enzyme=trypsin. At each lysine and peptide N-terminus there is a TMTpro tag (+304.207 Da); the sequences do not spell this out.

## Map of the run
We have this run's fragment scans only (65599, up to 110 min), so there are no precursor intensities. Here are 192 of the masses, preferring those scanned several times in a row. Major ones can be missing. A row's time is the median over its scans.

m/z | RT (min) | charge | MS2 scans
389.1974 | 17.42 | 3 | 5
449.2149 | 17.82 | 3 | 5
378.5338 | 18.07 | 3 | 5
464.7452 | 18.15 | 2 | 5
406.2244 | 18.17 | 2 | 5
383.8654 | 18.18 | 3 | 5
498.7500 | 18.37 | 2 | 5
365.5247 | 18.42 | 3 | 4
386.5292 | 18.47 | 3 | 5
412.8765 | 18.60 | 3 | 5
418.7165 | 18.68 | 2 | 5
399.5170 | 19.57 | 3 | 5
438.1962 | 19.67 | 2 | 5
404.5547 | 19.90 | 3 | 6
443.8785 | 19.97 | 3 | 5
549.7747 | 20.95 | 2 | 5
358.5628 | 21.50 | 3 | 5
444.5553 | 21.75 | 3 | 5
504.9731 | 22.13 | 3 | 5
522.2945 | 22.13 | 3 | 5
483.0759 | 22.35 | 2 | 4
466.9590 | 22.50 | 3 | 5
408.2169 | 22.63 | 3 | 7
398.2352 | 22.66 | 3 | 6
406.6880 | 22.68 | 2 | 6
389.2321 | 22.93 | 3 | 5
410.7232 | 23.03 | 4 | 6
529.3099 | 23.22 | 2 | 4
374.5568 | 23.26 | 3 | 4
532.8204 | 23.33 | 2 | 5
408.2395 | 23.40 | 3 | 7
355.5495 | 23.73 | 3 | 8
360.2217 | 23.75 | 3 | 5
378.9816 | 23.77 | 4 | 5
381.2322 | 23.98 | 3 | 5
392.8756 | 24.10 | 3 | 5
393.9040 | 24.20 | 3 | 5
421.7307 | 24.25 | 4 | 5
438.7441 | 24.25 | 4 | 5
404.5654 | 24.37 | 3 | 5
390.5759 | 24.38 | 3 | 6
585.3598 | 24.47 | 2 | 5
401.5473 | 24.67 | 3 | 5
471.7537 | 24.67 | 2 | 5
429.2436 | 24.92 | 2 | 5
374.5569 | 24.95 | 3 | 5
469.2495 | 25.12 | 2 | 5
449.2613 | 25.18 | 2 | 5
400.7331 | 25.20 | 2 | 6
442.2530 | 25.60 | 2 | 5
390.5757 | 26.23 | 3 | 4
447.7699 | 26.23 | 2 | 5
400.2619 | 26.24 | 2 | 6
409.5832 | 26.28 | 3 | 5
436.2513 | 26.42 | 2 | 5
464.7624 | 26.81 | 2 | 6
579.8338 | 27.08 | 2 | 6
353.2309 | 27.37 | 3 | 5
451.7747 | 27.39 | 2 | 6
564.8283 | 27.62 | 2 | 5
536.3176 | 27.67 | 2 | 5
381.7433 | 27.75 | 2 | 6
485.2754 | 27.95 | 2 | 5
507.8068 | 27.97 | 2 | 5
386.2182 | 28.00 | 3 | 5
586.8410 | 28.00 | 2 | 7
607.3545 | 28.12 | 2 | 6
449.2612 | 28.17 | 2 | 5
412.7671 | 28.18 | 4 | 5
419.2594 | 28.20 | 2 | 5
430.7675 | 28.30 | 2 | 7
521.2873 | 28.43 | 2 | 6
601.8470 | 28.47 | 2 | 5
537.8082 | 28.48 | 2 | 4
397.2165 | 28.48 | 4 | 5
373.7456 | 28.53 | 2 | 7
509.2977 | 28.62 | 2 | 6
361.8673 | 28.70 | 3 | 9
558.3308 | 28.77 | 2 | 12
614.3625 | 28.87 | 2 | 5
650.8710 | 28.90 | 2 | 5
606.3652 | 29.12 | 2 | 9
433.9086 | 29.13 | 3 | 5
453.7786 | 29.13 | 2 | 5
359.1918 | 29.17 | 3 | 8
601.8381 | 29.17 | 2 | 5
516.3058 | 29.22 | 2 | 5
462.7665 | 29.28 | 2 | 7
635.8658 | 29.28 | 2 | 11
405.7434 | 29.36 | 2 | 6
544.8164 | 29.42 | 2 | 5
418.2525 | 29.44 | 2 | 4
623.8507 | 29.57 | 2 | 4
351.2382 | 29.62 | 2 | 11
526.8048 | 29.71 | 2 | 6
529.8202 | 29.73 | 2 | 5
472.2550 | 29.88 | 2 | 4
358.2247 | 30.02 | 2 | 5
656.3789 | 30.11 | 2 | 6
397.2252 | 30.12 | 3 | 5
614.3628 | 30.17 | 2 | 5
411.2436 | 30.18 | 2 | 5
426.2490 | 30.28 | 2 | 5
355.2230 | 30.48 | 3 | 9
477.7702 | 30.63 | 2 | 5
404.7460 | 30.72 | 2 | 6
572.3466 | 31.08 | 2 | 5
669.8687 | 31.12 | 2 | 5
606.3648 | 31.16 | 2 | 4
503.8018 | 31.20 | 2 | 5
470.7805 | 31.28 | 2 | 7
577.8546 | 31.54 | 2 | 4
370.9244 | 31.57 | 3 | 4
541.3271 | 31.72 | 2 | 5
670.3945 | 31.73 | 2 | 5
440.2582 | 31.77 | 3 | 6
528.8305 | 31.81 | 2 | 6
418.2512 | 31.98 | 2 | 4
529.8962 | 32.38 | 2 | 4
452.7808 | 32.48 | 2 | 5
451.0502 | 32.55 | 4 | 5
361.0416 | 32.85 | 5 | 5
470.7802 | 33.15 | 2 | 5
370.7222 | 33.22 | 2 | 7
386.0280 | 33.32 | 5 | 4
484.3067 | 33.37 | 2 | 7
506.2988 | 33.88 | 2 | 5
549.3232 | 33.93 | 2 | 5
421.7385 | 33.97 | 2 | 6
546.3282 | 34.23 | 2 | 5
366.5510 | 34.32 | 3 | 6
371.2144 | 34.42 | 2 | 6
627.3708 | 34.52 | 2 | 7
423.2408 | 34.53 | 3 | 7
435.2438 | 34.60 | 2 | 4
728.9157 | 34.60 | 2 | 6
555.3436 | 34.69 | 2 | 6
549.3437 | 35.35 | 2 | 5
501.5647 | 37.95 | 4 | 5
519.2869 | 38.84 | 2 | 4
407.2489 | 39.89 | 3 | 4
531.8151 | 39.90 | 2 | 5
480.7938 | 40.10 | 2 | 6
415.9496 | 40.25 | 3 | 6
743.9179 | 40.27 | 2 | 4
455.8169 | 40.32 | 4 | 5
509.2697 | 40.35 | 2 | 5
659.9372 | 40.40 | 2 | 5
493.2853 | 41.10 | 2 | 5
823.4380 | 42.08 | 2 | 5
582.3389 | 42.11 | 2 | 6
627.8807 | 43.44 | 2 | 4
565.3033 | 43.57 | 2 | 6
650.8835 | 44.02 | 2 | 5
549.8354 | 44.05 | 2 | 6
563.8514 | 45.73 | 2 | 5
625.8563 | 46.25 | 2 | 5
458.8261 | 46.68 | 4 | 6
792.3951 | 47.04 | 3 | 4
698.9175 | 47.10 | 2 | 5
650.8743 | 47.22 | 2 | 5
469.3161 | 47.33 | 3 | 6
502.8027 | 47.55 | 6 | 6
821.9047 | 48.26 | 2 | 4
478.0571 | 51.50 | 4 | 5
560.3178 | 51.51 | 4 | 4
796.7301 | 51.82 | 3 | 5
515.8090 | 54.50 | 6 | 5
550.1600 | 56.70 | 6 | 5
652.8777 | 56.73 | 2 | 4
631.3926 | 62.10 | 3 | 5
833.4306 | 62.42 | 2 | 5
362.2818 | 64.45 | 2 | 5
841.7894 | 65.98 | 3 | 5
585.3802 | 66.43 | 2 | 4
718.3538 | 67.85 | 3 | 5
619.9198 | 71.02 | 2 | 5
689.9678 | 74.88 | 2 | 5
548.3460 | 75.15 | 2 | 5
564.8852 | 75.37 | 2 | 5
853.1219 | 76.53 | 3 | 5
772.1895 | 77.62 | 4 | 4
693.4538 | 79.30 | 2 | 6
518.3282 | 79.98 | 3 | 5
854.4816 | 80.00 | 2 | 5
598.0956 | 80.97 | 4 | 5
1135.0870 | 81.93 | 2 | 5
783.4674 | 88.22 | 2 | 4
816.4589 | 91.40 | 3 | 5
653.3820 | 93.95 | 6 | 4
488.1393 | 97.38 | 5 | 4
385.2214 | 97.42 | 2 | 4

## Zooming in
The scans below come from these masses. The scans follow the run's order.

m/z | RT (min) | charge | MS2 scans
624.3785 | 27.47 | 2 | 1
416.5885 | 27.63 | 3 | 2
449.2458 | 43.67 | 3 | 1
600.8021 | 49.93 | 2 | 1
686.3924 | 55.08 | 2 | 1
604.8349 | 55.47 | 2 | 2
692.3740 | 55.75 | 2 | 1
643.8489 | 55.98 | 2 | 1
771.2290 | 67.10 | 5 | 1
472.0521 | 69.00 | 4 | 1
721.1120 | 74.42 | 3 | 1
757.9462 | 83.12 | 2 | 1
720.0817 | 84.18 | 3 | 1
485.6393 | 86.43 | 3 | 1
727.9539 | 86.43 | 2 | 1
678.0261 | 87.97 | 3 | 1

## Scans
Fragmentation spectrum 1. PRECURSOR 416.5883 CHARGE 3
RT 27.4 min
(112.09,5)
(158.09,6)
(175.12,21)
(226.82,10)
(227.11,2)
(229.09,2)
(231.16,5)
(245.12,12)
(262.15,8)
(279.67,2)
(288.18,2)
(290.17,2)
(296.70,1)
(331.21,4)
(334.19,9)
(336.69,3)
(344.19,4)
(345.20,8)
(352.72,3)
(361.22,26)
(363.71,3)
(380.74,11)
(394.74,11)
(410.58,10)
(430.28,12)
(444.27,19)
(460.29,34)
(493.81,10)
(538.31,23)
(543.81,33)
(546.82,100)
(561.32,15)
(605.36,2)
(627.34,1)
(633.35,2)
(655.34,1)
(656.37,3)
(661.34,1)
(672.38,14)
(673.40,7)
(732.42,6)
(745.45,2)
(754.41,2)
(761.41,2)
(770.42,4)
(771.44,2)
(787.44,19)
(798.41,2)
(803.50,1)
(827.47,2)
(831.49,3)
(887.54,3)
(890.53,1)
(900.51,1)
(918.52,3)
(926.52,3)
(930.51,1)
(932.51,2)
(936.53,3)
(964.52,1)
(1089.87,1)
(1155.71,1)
Peak assignments: y1 = 175.12; y2 = 262.15; y3 = 361.22; y4 = 460.29; y6 = 673.40; y7 = 787.44; b1^2+ = 231.16; b2^2+ = 288.18; b3^2+ = 345.20; b4^2+ = 394.74; b5 = 887.54; b5^2+ = 444.27; b6^2+ = 493.81; y1-17 = 158.09; y2-17 = 245.12; y3-17 = 344.19; y6-17 = 656.37; y7-17 = 770.42; b2-17^2+ = 279.67; b3-17 = 672.38; b3-17^2+ = 336.69; b4-17 = 771.44; precursor-18^3+ = 410.58; internal NN = 229.09; imm(R-17) = 112.09
Rank 1: RNNVVVSR (confidence 99%)

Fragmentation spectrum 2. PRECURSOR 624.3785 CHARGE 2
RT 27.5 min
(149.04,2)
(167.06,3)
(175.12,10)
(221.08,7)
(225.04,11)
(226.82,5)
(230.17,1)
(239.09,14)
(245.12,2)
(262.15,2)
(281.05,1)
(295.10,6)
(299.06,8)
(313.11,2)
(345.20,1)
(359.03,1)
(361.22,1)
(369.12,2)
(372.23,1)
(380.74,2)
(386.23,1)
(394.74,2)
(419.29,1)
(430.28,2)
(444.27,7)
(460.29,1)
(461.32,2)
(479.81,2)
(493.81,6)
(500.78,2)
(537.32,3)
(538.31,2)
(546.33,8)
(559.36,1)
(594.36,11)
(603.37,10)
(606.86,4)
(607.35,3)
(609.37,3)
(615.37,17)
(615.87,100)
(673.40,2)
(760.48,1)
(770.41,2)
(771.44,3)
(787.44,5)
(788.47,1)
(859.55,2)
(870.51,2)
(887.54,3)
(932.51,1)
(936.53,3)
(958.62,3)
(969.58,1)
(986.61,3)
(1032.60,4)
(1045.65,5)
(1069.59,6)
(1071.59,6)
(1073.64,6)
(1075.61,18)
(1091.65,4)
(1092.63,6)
The same neutral mass as scan 1, in a different charge state and at about the same time. Shared peaks include that scan's b5^2+, b6^2+, y1, y2, y3, y4, y6 and y7.
Peak assignments: y1 = 175.12; y2 = 262.15; y3 = 361.22; y4 = 460.29; y5 = 559.36; y6 = 673.40; y7 = 787.44; b1 = 461.32; b4 = 788.47; b4^2+ = 394.74; b5 = 887.54; b5^2+ = 444.27; b6 = 986.61; b6^2+ = 493.81; b7 = 1073.64; b7^2+ = 537.32; y2-17 = 245.12; y7-17 = 770.41; b4-17 = 771.44; b4-17^2+ = 386.23; b5-17 = 870.51; b6-17 = 969.58; a4 = 760.48; a5 = 859.55; a6 = 958.62; a7 = 1045.65; precursor-18^2+ = 615.37; precursor-17^2+ = 615.87
Rank 1: RNNVVVSR (confidence 99%)

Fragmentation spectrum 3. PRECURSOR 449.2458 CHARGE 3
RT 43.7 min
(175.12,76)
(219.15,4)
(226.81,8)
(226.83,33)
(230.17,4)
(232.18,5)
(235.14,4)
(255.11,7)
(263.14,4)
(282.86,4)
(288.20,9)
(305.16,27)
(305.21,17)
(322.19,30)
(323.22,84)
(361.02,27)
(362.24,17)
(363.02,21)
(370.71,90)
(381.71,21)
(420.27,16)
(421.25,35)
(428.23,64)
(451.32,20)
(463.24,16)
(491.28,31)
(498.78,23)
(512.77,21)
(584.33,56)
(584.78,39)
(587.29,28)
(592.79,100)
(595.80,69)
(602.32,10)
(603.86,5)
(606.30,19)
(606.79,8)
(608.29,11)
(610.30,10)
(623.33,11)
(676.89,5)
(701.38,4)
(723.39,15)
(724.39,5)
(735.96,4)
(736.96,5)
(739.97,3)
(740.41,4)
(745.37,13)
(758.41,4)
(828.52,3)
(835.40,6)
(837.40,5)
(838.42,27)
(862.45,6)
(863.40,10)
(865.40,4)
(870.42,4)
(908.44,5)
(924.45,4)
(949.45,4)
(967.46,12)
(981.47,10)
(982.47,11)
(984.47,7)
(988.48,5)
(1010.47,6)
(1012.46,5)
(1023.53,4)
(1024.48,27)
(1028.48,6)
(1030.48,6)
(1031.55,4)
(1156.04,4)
Peak assignments: y1 = 175.12; y2 = 322.19; y3 = 421.25; y4 = 584.33; y5 = 740.41; y5^2+ = 370.71; y6^2+ = 428.23; b1 = 362.24; b2 = 491.28; b3 = 606.30; b4^2+ = 381.71; b5^2+ = 463.24; b6^2+ = 512.77; y2-17 = 305.16; y5-17 = 723.39; y6-17 = 838.42; y7-17 = 967.46; b4-17 = 745.37; b5-17 = 908.44; internal YV-28 = 235.14; internal YV = 263.14; whole tag = 305.21
Rank 1: GEDRYVFR (confidence 99%)

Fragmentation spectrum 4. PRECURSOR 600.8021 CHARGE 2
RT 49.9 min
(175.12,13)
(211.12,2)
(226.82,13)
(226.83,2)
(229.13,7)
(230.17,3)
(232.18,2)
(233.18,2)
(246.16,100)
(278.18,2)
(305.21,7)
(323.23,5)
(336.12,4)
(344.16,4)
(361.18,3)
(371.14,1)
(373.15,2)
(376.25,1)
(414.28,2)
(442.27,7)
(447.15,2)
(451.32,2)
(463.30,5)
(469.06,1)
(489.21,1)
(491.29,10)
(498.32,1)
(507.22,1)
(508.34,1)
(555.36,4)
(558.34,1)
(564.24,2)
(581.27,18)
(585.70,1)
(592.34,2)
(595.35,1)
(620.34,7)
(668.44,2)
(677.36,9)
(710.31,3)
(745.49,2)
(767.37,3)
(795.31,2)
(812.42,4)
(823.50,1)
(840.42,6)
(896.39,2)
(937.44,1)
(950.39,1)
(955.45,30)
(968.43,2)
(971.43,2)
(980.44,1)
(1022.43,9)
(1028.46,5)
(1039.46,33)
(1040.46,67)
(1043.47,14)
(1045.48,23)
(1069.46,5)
Peak assignments: y1 = 175.12; y2 = 246.16; y3 = 361.18; y5 = 581.27; y6 = 710.31; b1 = 491.29; b2 = 620.34; b3 = 677.36; b4 = 840.42; b5 = 955.45; y2-17 = 229.13; y3-17 = 344.16; y4-17 = 507.22; y5-17 = 564.24; b5-18 = 937.44; a1 = 463.30; a2 = 592.34; a4 = 812.42; internal GYD = 336.12; whole tag = 305.21
Rank 1: WEGYDAR (confidence 99%)

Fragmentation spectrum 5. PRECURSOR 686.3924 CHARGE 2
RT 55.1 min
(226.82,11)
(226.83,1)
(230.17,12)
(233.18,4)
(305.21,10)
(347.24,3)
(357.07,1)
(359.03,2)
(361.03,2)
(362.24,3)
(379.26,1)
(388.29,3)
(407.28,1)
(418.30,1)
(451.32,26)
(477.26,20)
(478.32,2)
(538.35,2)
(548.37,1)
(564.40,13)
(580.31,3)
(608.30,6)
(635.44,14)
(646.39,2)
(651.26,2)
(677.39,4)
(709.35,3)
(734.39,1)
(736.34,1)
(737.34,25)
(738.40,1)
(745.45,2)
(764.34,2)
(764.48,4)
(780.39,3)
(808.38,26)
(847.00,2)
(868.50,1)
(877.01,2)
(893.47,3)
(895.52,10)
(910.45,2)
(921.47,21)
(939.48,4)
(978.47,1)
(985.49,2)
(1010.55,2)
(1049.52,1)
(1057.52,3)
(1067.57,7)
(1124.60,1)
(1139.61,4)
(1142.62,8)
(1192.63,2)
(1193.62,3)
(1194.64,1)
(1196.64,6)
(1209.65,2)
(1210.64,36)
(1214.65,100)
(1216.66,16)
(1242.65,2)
Peak assignments: y1 = 451.32; y2 = 564.40; y3 = 635.44; y4 = 764.48; y5 = 895.52; y6 = 1010.55; b1 = 362.24; b2 = 477.26; b3 = 608.30; b4 = 737.34; b5 = 808.38; b6 = 921.47; a3 = 580.31; a4 = 709.35; a5 = 780.39; a6 = 893.47; precursor-18^2+ = 677.39; whole tag = 305.21
Rank 1: GDMEALK (confidence 99%)

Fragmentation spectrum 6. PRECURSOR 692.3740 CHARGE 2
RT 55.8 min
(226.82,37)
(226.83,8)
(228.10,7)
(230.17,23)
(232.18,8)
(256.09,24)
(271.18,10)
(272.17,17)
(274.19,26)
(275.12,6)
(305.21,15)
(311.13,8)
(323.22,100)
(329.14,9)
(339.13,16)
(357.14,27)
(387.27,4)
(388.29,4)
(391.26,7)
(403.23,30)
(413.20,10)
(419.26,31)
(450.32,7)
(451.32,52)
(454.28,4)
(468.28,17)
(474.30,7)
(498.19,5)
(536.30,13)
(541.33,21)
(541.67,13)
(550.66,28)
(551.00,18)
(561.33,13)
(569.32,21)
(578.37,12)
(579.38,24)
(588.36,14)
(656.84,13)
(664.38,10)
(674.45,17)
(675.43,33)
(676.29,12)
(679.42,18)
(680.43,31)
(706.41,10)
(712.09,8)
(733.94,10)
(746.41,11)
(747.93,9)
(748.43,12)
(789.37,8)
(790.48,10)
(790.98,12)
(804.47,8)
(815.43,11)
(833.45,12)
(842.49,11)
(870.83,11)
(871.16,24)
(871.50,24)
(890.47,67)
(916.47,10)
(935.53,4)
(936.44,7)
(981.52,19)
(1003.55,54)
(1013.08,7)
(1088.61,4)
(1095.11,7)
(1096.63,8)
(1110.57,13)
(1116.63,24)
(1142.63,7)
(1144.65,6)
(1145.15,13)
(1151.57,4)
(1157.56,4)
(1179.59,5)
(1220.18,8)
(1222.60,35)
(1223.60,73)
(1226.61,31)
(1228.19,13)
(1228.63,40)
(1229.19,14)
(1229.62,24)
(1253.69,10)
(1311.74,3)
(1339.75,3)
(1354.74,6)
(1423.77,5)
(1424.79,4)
Peak assignments: y2 = 274.19; y3 = 403.23; y7 = 815.43; y8 = 916.47; b1 = 468.28; b2 = 569.32; b6 = 981.52; b7 = 1110.57; a2 = 541.33; whole tag = 305.21
Rank 1: YTPSLDEVR (confidence 90%)

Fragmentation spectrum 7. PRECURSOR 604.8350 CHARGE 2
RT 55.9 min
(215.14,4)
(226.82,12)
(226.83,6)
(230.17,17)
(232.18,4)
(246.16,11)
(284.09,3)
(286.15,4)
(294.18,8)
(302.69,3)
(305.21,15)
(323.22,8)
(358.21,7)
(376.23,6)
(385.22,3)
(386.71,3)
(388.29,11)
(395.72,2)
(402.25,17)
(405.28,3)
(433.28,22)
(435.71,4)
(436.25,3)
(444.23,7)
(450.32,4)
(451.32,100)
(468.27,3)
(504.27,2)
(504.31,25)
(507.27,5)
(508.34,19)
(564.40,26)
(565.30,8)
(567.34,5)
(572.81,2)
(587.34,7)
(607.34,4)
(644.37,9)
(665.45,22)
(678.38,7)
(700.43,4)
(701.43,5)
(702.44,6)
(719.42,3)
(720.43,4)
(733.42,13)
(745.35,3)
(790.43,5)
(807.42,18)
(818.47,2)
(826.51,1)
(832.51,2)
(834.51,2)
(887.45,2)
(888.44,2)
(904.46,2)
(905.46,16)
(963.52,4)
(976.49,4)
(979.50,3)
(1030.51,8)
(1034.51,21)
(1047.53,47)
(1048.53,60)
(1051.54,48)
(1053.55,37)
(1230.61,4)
Peak assignments: y2 = 246.16; y4 = 402.25; y6 = 644.37; b1 = 436.25; b2 = 565.30; b3 = 678.38; b4 = 807.42; y3-17 = 286.15; y4-17 = 385.22; whole tag = 305.21
Rank 1: MELEVGAR (confidence 90%)

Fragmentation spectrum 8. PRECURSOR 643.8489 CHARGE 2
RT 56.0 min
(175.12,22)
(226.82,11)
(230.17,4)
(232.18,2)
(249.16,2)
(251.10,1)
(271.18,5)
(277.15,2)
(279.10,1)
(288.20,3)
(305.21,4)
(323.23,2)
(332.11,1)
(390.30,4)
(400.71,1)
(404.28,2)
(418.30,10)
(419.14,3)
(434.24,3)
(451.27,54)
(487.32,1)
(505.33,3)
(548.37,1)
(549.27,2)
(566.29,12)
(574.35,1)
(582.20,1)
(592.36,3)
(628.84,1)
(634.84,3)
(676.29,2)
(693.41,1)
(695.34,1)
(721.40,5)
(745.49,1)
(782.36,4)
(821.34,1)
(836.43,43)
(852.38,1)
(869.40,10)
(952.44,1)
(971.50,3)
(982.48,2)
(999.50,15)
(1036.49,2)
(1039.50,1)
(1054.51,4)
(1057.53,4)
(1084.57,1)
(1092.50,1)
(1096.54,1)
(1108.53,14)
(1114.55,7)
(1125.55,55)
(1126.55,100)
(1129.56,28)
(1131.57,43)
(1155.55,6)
Peak assignments: y1 = 175.12; y2 = 288.20; y3 = 451.27; y4 = 566.29; y5 = 695.34; y6 = 782.36; y7 = 869.40; b1 = 418.30; b2 = 505.33; b3 = 592.36; b4 = 721.40; b5 = 836.43; b6 = 999.50; y2-17 = 271.18; y3-17 = 434.24; y4-17 = 549.27; y7-17 = 852.38; b2-18 = 487.32; b3-18 = 574.35; a1 = 390.30; a4 = 693.41; a6 = 971.50; precursor-18^2+ = 634.84; internal SED = 332.11; internal SSED = 419.14; whole tag = 305.21
Rank 1: LSSEDYLR (confidence 99%)

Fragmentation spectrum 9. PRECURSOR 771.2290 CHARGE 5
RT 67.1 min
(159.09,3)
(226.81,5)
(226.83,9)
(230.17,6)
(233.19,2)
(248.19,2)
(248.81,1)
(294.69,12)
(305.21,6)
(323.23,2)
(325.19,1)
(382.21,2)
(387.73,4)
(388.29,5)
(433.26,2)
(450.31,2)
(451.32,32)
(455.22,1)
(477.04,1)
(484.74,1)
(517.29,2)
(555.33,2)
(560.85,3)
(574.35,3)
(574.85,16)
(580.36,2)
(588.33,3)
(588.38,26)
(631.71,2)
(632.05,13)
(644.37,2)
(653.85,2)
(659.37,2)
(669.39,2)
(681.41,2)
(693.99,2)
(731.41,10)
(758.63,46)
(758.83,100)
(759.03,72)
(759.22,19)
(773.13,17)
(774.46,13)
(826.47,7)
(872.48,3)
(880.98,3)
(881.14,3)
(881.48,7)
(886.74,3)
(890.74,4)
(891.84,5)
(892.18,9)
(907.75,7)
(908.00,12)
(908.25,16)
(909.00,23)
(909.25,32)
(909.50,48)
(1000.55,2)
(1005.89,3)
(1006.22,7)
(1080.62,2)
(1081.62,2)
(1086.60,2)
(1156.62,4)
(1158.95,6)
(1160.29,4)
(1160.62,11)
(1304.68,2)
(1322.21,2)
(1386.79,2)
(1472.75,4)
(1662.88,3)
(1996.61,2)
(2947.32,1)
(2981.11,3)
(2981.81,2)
Peak assignments: nothing assigned
Rank 1: no peptide assigned

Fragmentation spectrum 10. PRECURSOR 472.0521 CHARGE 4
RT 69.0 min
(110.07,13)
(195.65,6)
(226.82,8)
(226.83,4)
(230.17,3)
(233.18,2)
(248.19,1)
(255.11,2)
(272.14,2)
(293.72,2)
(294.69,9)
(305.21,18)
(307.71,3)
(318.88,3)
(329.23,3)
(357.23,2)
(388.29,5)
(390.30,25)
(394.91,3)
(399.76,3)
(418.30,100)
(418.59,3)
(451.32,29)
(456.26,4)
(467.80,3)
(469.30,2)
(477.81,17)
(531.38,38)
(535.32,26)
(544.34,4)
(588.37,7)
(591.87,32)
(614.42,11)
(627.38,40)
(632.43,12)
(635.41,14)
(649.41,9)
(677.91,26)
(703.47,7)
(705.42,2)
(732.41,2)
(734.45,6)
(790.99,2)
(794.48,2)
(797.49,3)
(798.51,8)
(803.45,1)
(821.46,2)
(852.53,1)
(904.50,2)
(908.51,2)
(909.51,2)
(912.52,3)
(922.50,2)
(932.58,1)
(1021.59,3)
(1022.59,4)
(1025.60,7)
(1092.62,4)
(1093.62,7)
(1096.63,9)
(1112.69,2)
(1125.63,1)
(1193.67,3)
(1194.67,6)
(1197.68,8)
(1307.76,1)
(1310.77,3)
Peak assignments: y1 = 451.32; y2 = 588.37; y2^2+ = 294.69; y4 = 798.51; y4^2+ = 399.76; y5^2+ = 477.81; y5^3+ = 318.88; y6^2+ = 535.32; y7^2+ = 591.87; y7^3+ = 394.91; y8^2+ = 627.38; y8^3+ = 418.59; y9^2+ = 677.91; y10^2+ = 734.45; b1 = 418.30; b2 = 531.38; b3 = 632.43; b4 = 703.47; b7^2+ = 544.34; b9^2+ = 649.41; y5-17^2+ = 469.30; b3-18 = 614.42; a1 = 390.30; precursor-17^4+ = 467.80; internal DR = 272.14; internal AIDR = 456.26; imm(H) = 110.07; whole tag = 305.21
Rank 1: ILTAIDRPLHK (confidence 99%)

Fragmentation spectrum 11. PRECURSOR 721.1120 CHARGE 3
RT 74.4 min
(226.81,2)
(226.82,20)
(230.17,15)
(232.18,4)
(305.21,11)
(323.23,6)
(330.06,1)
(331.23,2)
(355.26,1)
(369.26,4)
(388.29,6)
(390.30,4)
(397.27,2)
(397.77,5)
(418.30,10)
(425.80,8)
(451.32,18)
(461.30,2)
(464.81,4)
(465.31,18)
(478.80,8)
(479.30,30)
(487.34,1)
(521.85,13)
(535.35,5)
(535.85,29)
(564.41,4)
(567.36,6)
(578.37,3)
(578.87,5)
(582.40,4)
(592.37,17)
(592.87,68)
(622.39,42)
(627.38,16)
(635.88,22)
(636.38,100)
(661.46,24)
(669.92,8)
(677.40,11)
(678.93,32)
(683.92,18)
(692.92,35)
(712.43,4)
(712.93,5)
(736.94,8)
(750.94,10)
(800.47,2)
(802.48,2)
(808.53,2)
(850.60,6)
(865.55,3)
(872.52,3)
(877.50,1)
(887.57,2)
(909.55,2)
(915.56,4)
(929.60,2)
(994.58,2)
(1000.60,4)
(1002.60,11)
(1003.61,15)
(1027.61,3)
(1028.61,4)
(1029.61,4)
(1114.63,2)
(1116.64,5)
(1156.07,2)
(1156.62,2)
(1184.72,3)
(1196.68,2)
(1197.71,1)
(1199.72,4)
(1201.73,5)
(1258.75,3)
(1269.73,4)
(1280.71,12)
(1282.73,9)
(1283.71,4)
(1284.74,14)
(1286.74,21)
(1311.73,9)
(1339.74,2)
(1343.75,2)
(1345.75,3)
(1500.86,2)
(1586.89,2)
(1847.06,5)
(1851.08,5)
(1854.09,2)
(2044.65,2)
Peak assignments: y1 = 451.32; y2 = 564.41; y3 = 661.46; y3^2+ = 331.23; y4 = 808.53; y5 = 865.55; y6 = 1028.61; y9 = 1311.73; y10^2+ = 872.52; b1 = 418.30; b2 = 850.60; b2^2+ = 425.80; b5^2+ = 567.36; b7^2+ = 677.40; b8 = 1500.86; b8^2+ = 750.94; a1 = 390.30; whole tag = 305.21; y6 isotope = 1029.61
Rank 1: IKPGEYGFPLK (confidence 90%)

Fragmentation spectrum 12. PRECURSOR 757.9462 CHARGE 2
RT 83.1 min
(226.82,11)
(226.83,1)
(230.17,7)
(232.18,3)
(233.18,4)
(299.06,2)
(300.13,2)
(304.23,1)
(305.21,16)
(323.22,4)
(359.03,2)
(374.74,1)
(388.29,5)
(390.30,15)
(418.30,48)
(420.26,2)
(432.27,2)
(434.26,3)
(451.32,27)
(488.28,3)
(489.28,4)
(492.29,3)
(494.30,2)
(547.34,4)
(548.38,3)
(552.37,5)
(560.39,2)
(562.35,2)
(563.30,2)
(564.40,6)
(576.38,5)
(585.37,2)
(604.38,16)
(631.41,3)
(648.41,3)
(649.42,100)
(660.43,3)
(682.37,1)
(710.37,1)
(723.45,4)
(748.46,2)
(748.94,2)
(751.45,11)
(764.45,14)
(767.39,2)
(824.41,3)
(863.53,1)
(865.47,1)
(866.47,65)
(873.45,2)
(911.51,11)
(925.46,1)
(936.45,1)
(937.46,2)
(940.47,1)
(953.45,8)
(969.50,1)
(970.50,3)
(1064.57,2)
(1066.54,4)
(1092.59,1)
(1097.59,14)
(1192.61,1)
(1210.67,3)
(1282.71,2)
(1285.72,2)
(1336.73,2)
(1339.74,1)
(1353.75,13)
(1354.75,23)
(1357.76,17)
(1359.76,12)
Peak assignments: y1 = 451.32; y2 = 552.37; y3 = 649.42; y4 = 764.45; y5 = 911.51; y6 = 1097.59; b1 = 418.30; b2 = 604.38; b3 = 751.45; b4 = 866.47; b6 = 1064.57; y3-18 = 631.41; a1 = 390.30; a2 = 576.38; a3 = 723.45; precursor-18^2+ = 748.94; whole tag = 305.21
Rank 1: LWFDPTK (confidence 99%)

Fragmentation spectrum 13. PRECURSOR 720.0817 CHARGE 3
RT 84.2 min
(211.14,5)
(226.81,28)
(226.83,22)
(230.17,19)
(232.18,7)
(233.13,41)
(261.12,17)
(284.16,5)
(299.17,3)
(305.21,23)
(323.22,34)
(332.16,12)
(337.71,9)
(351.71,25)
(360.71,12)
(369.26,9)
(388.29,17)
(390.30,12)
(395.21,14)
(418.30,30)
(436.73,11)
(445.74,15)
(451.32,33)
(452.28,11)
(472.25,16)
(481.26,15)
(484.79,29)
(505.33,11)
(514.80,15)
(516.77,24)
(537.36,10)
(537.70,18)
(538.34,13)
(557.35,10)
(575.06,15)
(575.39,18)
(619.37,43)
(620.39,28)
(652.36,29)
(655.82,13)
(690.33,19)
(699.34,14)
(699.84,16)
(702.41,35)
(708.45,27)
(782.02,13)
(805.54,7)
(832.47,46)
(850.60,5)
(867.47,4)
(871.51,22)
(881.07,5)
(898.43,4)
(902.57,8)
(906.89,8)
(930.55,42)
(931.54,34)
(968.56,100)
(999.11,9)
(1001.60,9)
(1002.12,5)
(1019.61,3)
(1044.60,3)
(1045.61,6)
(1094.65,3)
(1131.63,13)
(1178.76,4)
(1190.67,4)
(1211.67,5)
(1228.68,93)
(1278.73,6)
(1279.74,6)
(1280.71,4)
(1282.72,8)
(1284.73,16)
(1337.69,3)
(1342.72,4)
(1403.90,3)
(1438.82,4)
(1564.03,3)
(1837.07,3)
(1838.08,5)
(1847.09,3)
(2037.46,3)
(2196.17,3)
Peak assignments: y4 = 538.34; y6 = 708.45; y7 = 871.51; y8 = 968.56; y8^2+ = 484.79; y9 = 1131.63; y10 = 1228.68; y12 = 1438.82; b1 = 418.30; b2 = 505.33; b3 = 619.37; b6 = 930.55; b8 = 1190.67; b4-18 = 702.41; a1 = 390.30; a6 = 902.57; internal PYA = 332.16; whole tag = 305.21
Rank 1: ISNTPIPYPYAVLLHR (confidence 99%)

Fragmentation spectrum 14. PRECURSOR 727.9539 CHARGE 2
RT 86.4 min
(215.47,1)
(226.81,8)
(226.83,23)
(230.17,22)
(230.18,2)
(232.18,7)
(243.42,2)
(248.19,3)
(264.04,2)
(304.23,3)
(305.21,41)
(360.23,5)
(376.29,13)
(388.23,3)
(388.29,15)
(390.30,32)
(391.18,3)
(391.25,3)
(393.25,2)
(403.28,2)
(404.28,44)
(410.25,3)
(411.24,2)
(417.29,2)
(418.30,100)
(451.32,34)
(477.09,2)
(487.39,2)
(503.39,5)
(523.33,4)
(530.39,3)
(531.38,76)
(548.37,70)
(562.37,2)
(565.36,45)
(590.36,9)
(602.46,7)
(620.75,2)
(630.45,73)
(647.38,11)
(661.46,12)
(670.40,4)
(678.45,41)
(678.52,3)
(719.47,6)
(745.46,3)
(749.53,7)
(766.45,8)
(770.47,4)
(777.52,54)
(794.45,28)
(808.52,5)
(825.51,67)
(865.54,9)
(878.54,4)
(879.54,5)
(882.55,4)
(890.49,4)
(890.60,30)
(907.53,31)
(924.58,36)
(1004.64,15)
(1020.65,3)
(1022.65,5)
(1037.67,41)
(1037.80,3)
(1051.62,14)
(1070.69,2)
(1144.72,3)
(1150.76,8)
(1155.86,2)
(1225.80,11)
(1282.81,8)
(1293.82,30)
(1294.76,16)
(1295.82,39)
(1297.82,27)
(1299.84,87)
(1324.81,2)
Peak assignments: y1 = 451.32; y2 = 548.37; y3 = 661.46; y4 = 808.52; y5 = 865.54; y6 = 1051.62; b1 = 404.28; b2 = 590.36; b3 = 647.38; b4 = 794.45; b5 = 907.53; a1 = 376.29; a2 = 562.37; a4 = 766.45; internal WGF = 391.18; whole tag = 305.21
Rank 1: VWGFLPK (confidence 99%)

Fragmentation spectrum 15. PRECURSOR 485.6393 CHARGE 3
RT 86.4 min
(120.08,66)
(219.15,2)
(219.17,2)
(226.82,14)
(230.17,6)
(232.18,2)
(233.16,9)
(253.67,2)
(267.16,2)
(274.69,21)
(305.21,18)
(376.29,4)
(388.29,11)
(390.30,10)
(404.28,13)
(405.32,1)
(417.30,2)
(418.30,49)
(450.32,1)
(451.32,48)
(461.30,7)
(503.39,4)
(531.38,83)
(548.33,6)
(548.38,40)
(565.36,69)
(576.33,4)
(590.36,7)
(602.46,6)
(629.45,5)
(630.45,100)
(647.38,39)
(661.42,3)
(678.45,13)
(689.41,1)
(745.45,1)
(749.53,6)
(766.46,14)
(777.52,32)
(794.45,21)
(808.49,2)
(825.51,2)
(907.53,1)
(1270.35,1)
The same neutral mass as scan 14, at another charge and at about the same time. Recurring here: scan 14's b1, b2, b3, b4, b5, y1 and y2.
Peak assignments: y1 = 451.32; y2 = 548.38; y2^2+ = 274.69; b1 = 404.28; b2 = 590.36; b3 = 647.38; b4 = 794.45; b5 = 907.53; a1 = 376.29; a4 = 766.46; imm(F) = 120.08; whole tag = 305.21
Rank 1: VWGFLPK (confidence 99%)

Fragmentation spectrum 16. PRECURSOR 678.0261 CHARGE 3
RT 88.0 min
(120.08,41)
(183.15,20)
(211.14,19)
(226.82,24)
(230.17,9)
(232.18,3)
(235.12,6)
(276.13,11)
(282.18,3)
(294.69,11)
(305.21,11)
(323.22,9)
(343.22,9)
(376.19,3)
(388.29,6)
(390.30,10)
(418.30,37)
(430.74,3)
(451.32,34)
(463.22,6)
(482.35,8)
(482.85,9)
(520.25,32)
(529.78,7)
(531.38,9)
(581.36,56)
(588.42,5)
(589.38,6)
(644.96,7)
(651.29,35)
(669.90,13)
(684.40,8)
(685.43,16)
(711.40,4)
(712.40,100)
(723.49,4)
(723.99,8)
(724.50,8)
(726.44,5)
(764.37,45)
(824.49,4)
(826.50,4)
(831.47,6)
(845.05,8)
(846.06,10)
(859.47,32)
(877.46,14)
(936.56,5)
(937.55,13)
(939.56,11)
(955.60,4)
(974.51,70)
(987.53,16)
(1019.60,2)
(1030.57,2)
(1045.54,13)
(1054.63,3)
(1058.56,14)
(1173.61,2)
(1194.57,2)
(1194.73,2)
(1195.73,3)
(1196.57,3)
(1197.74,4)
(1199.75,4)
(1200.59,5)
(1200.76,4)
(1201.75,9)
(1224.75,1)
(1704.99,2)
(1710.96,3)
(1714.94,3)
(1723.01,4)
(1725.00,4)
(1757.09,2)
Peak assignments: y4 = 376.19; y5 = 463.22; y6 = 520.25; y7 = 651.29; y8 = 764.37; y9 = 877.46; y10 = 974.51; y11 = 1045.54; y12 = 1173.61; b1 = 418.30; b2 = 581.36; b3 = 712.40; b4 = 859.47; b5 = 987.53; b6 = 1058.56; a1 = 390.30; a3 = 684.40; a4 = 831.47; a6 = 1030.57; internal PI-28 = 183.15; internal PI = 211.14; internal FQ = 276.13; internal API = 282.18; imm(F) = 120.08; whole tag = 305.21
Rank 1: LYMFQAPIIMGSGGSR (confidence 98%)

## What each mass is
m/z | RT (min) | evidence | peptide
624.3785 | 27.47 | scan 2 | RNNVVVSR
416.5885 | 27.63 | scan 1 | RNNVVVSR
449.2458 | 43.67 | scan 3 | GEDRYVFR
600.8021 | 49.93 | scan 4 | WEGYDAR
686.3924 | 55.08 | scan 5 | GDMEALK
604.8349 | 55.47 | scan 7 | MELEVGAR
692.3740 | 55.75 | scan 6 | YTPSLDEVR
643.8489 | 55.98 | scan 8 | LSSEDYLR
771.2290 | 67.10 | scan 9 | no label
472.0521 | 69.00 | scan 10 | ILTAIDRPLHK
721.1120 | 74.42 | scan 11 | IKPGEYGFPLK
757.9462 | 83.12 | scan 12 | LWFDPTK
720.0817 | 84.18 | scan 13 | ISNTPIPYPYAVLLHR
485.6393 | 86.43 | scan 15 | VWGFLPK
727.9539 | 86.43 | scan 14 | VWGFLPK
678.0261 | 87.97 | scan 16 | LYMFQAPIIMGSGGSR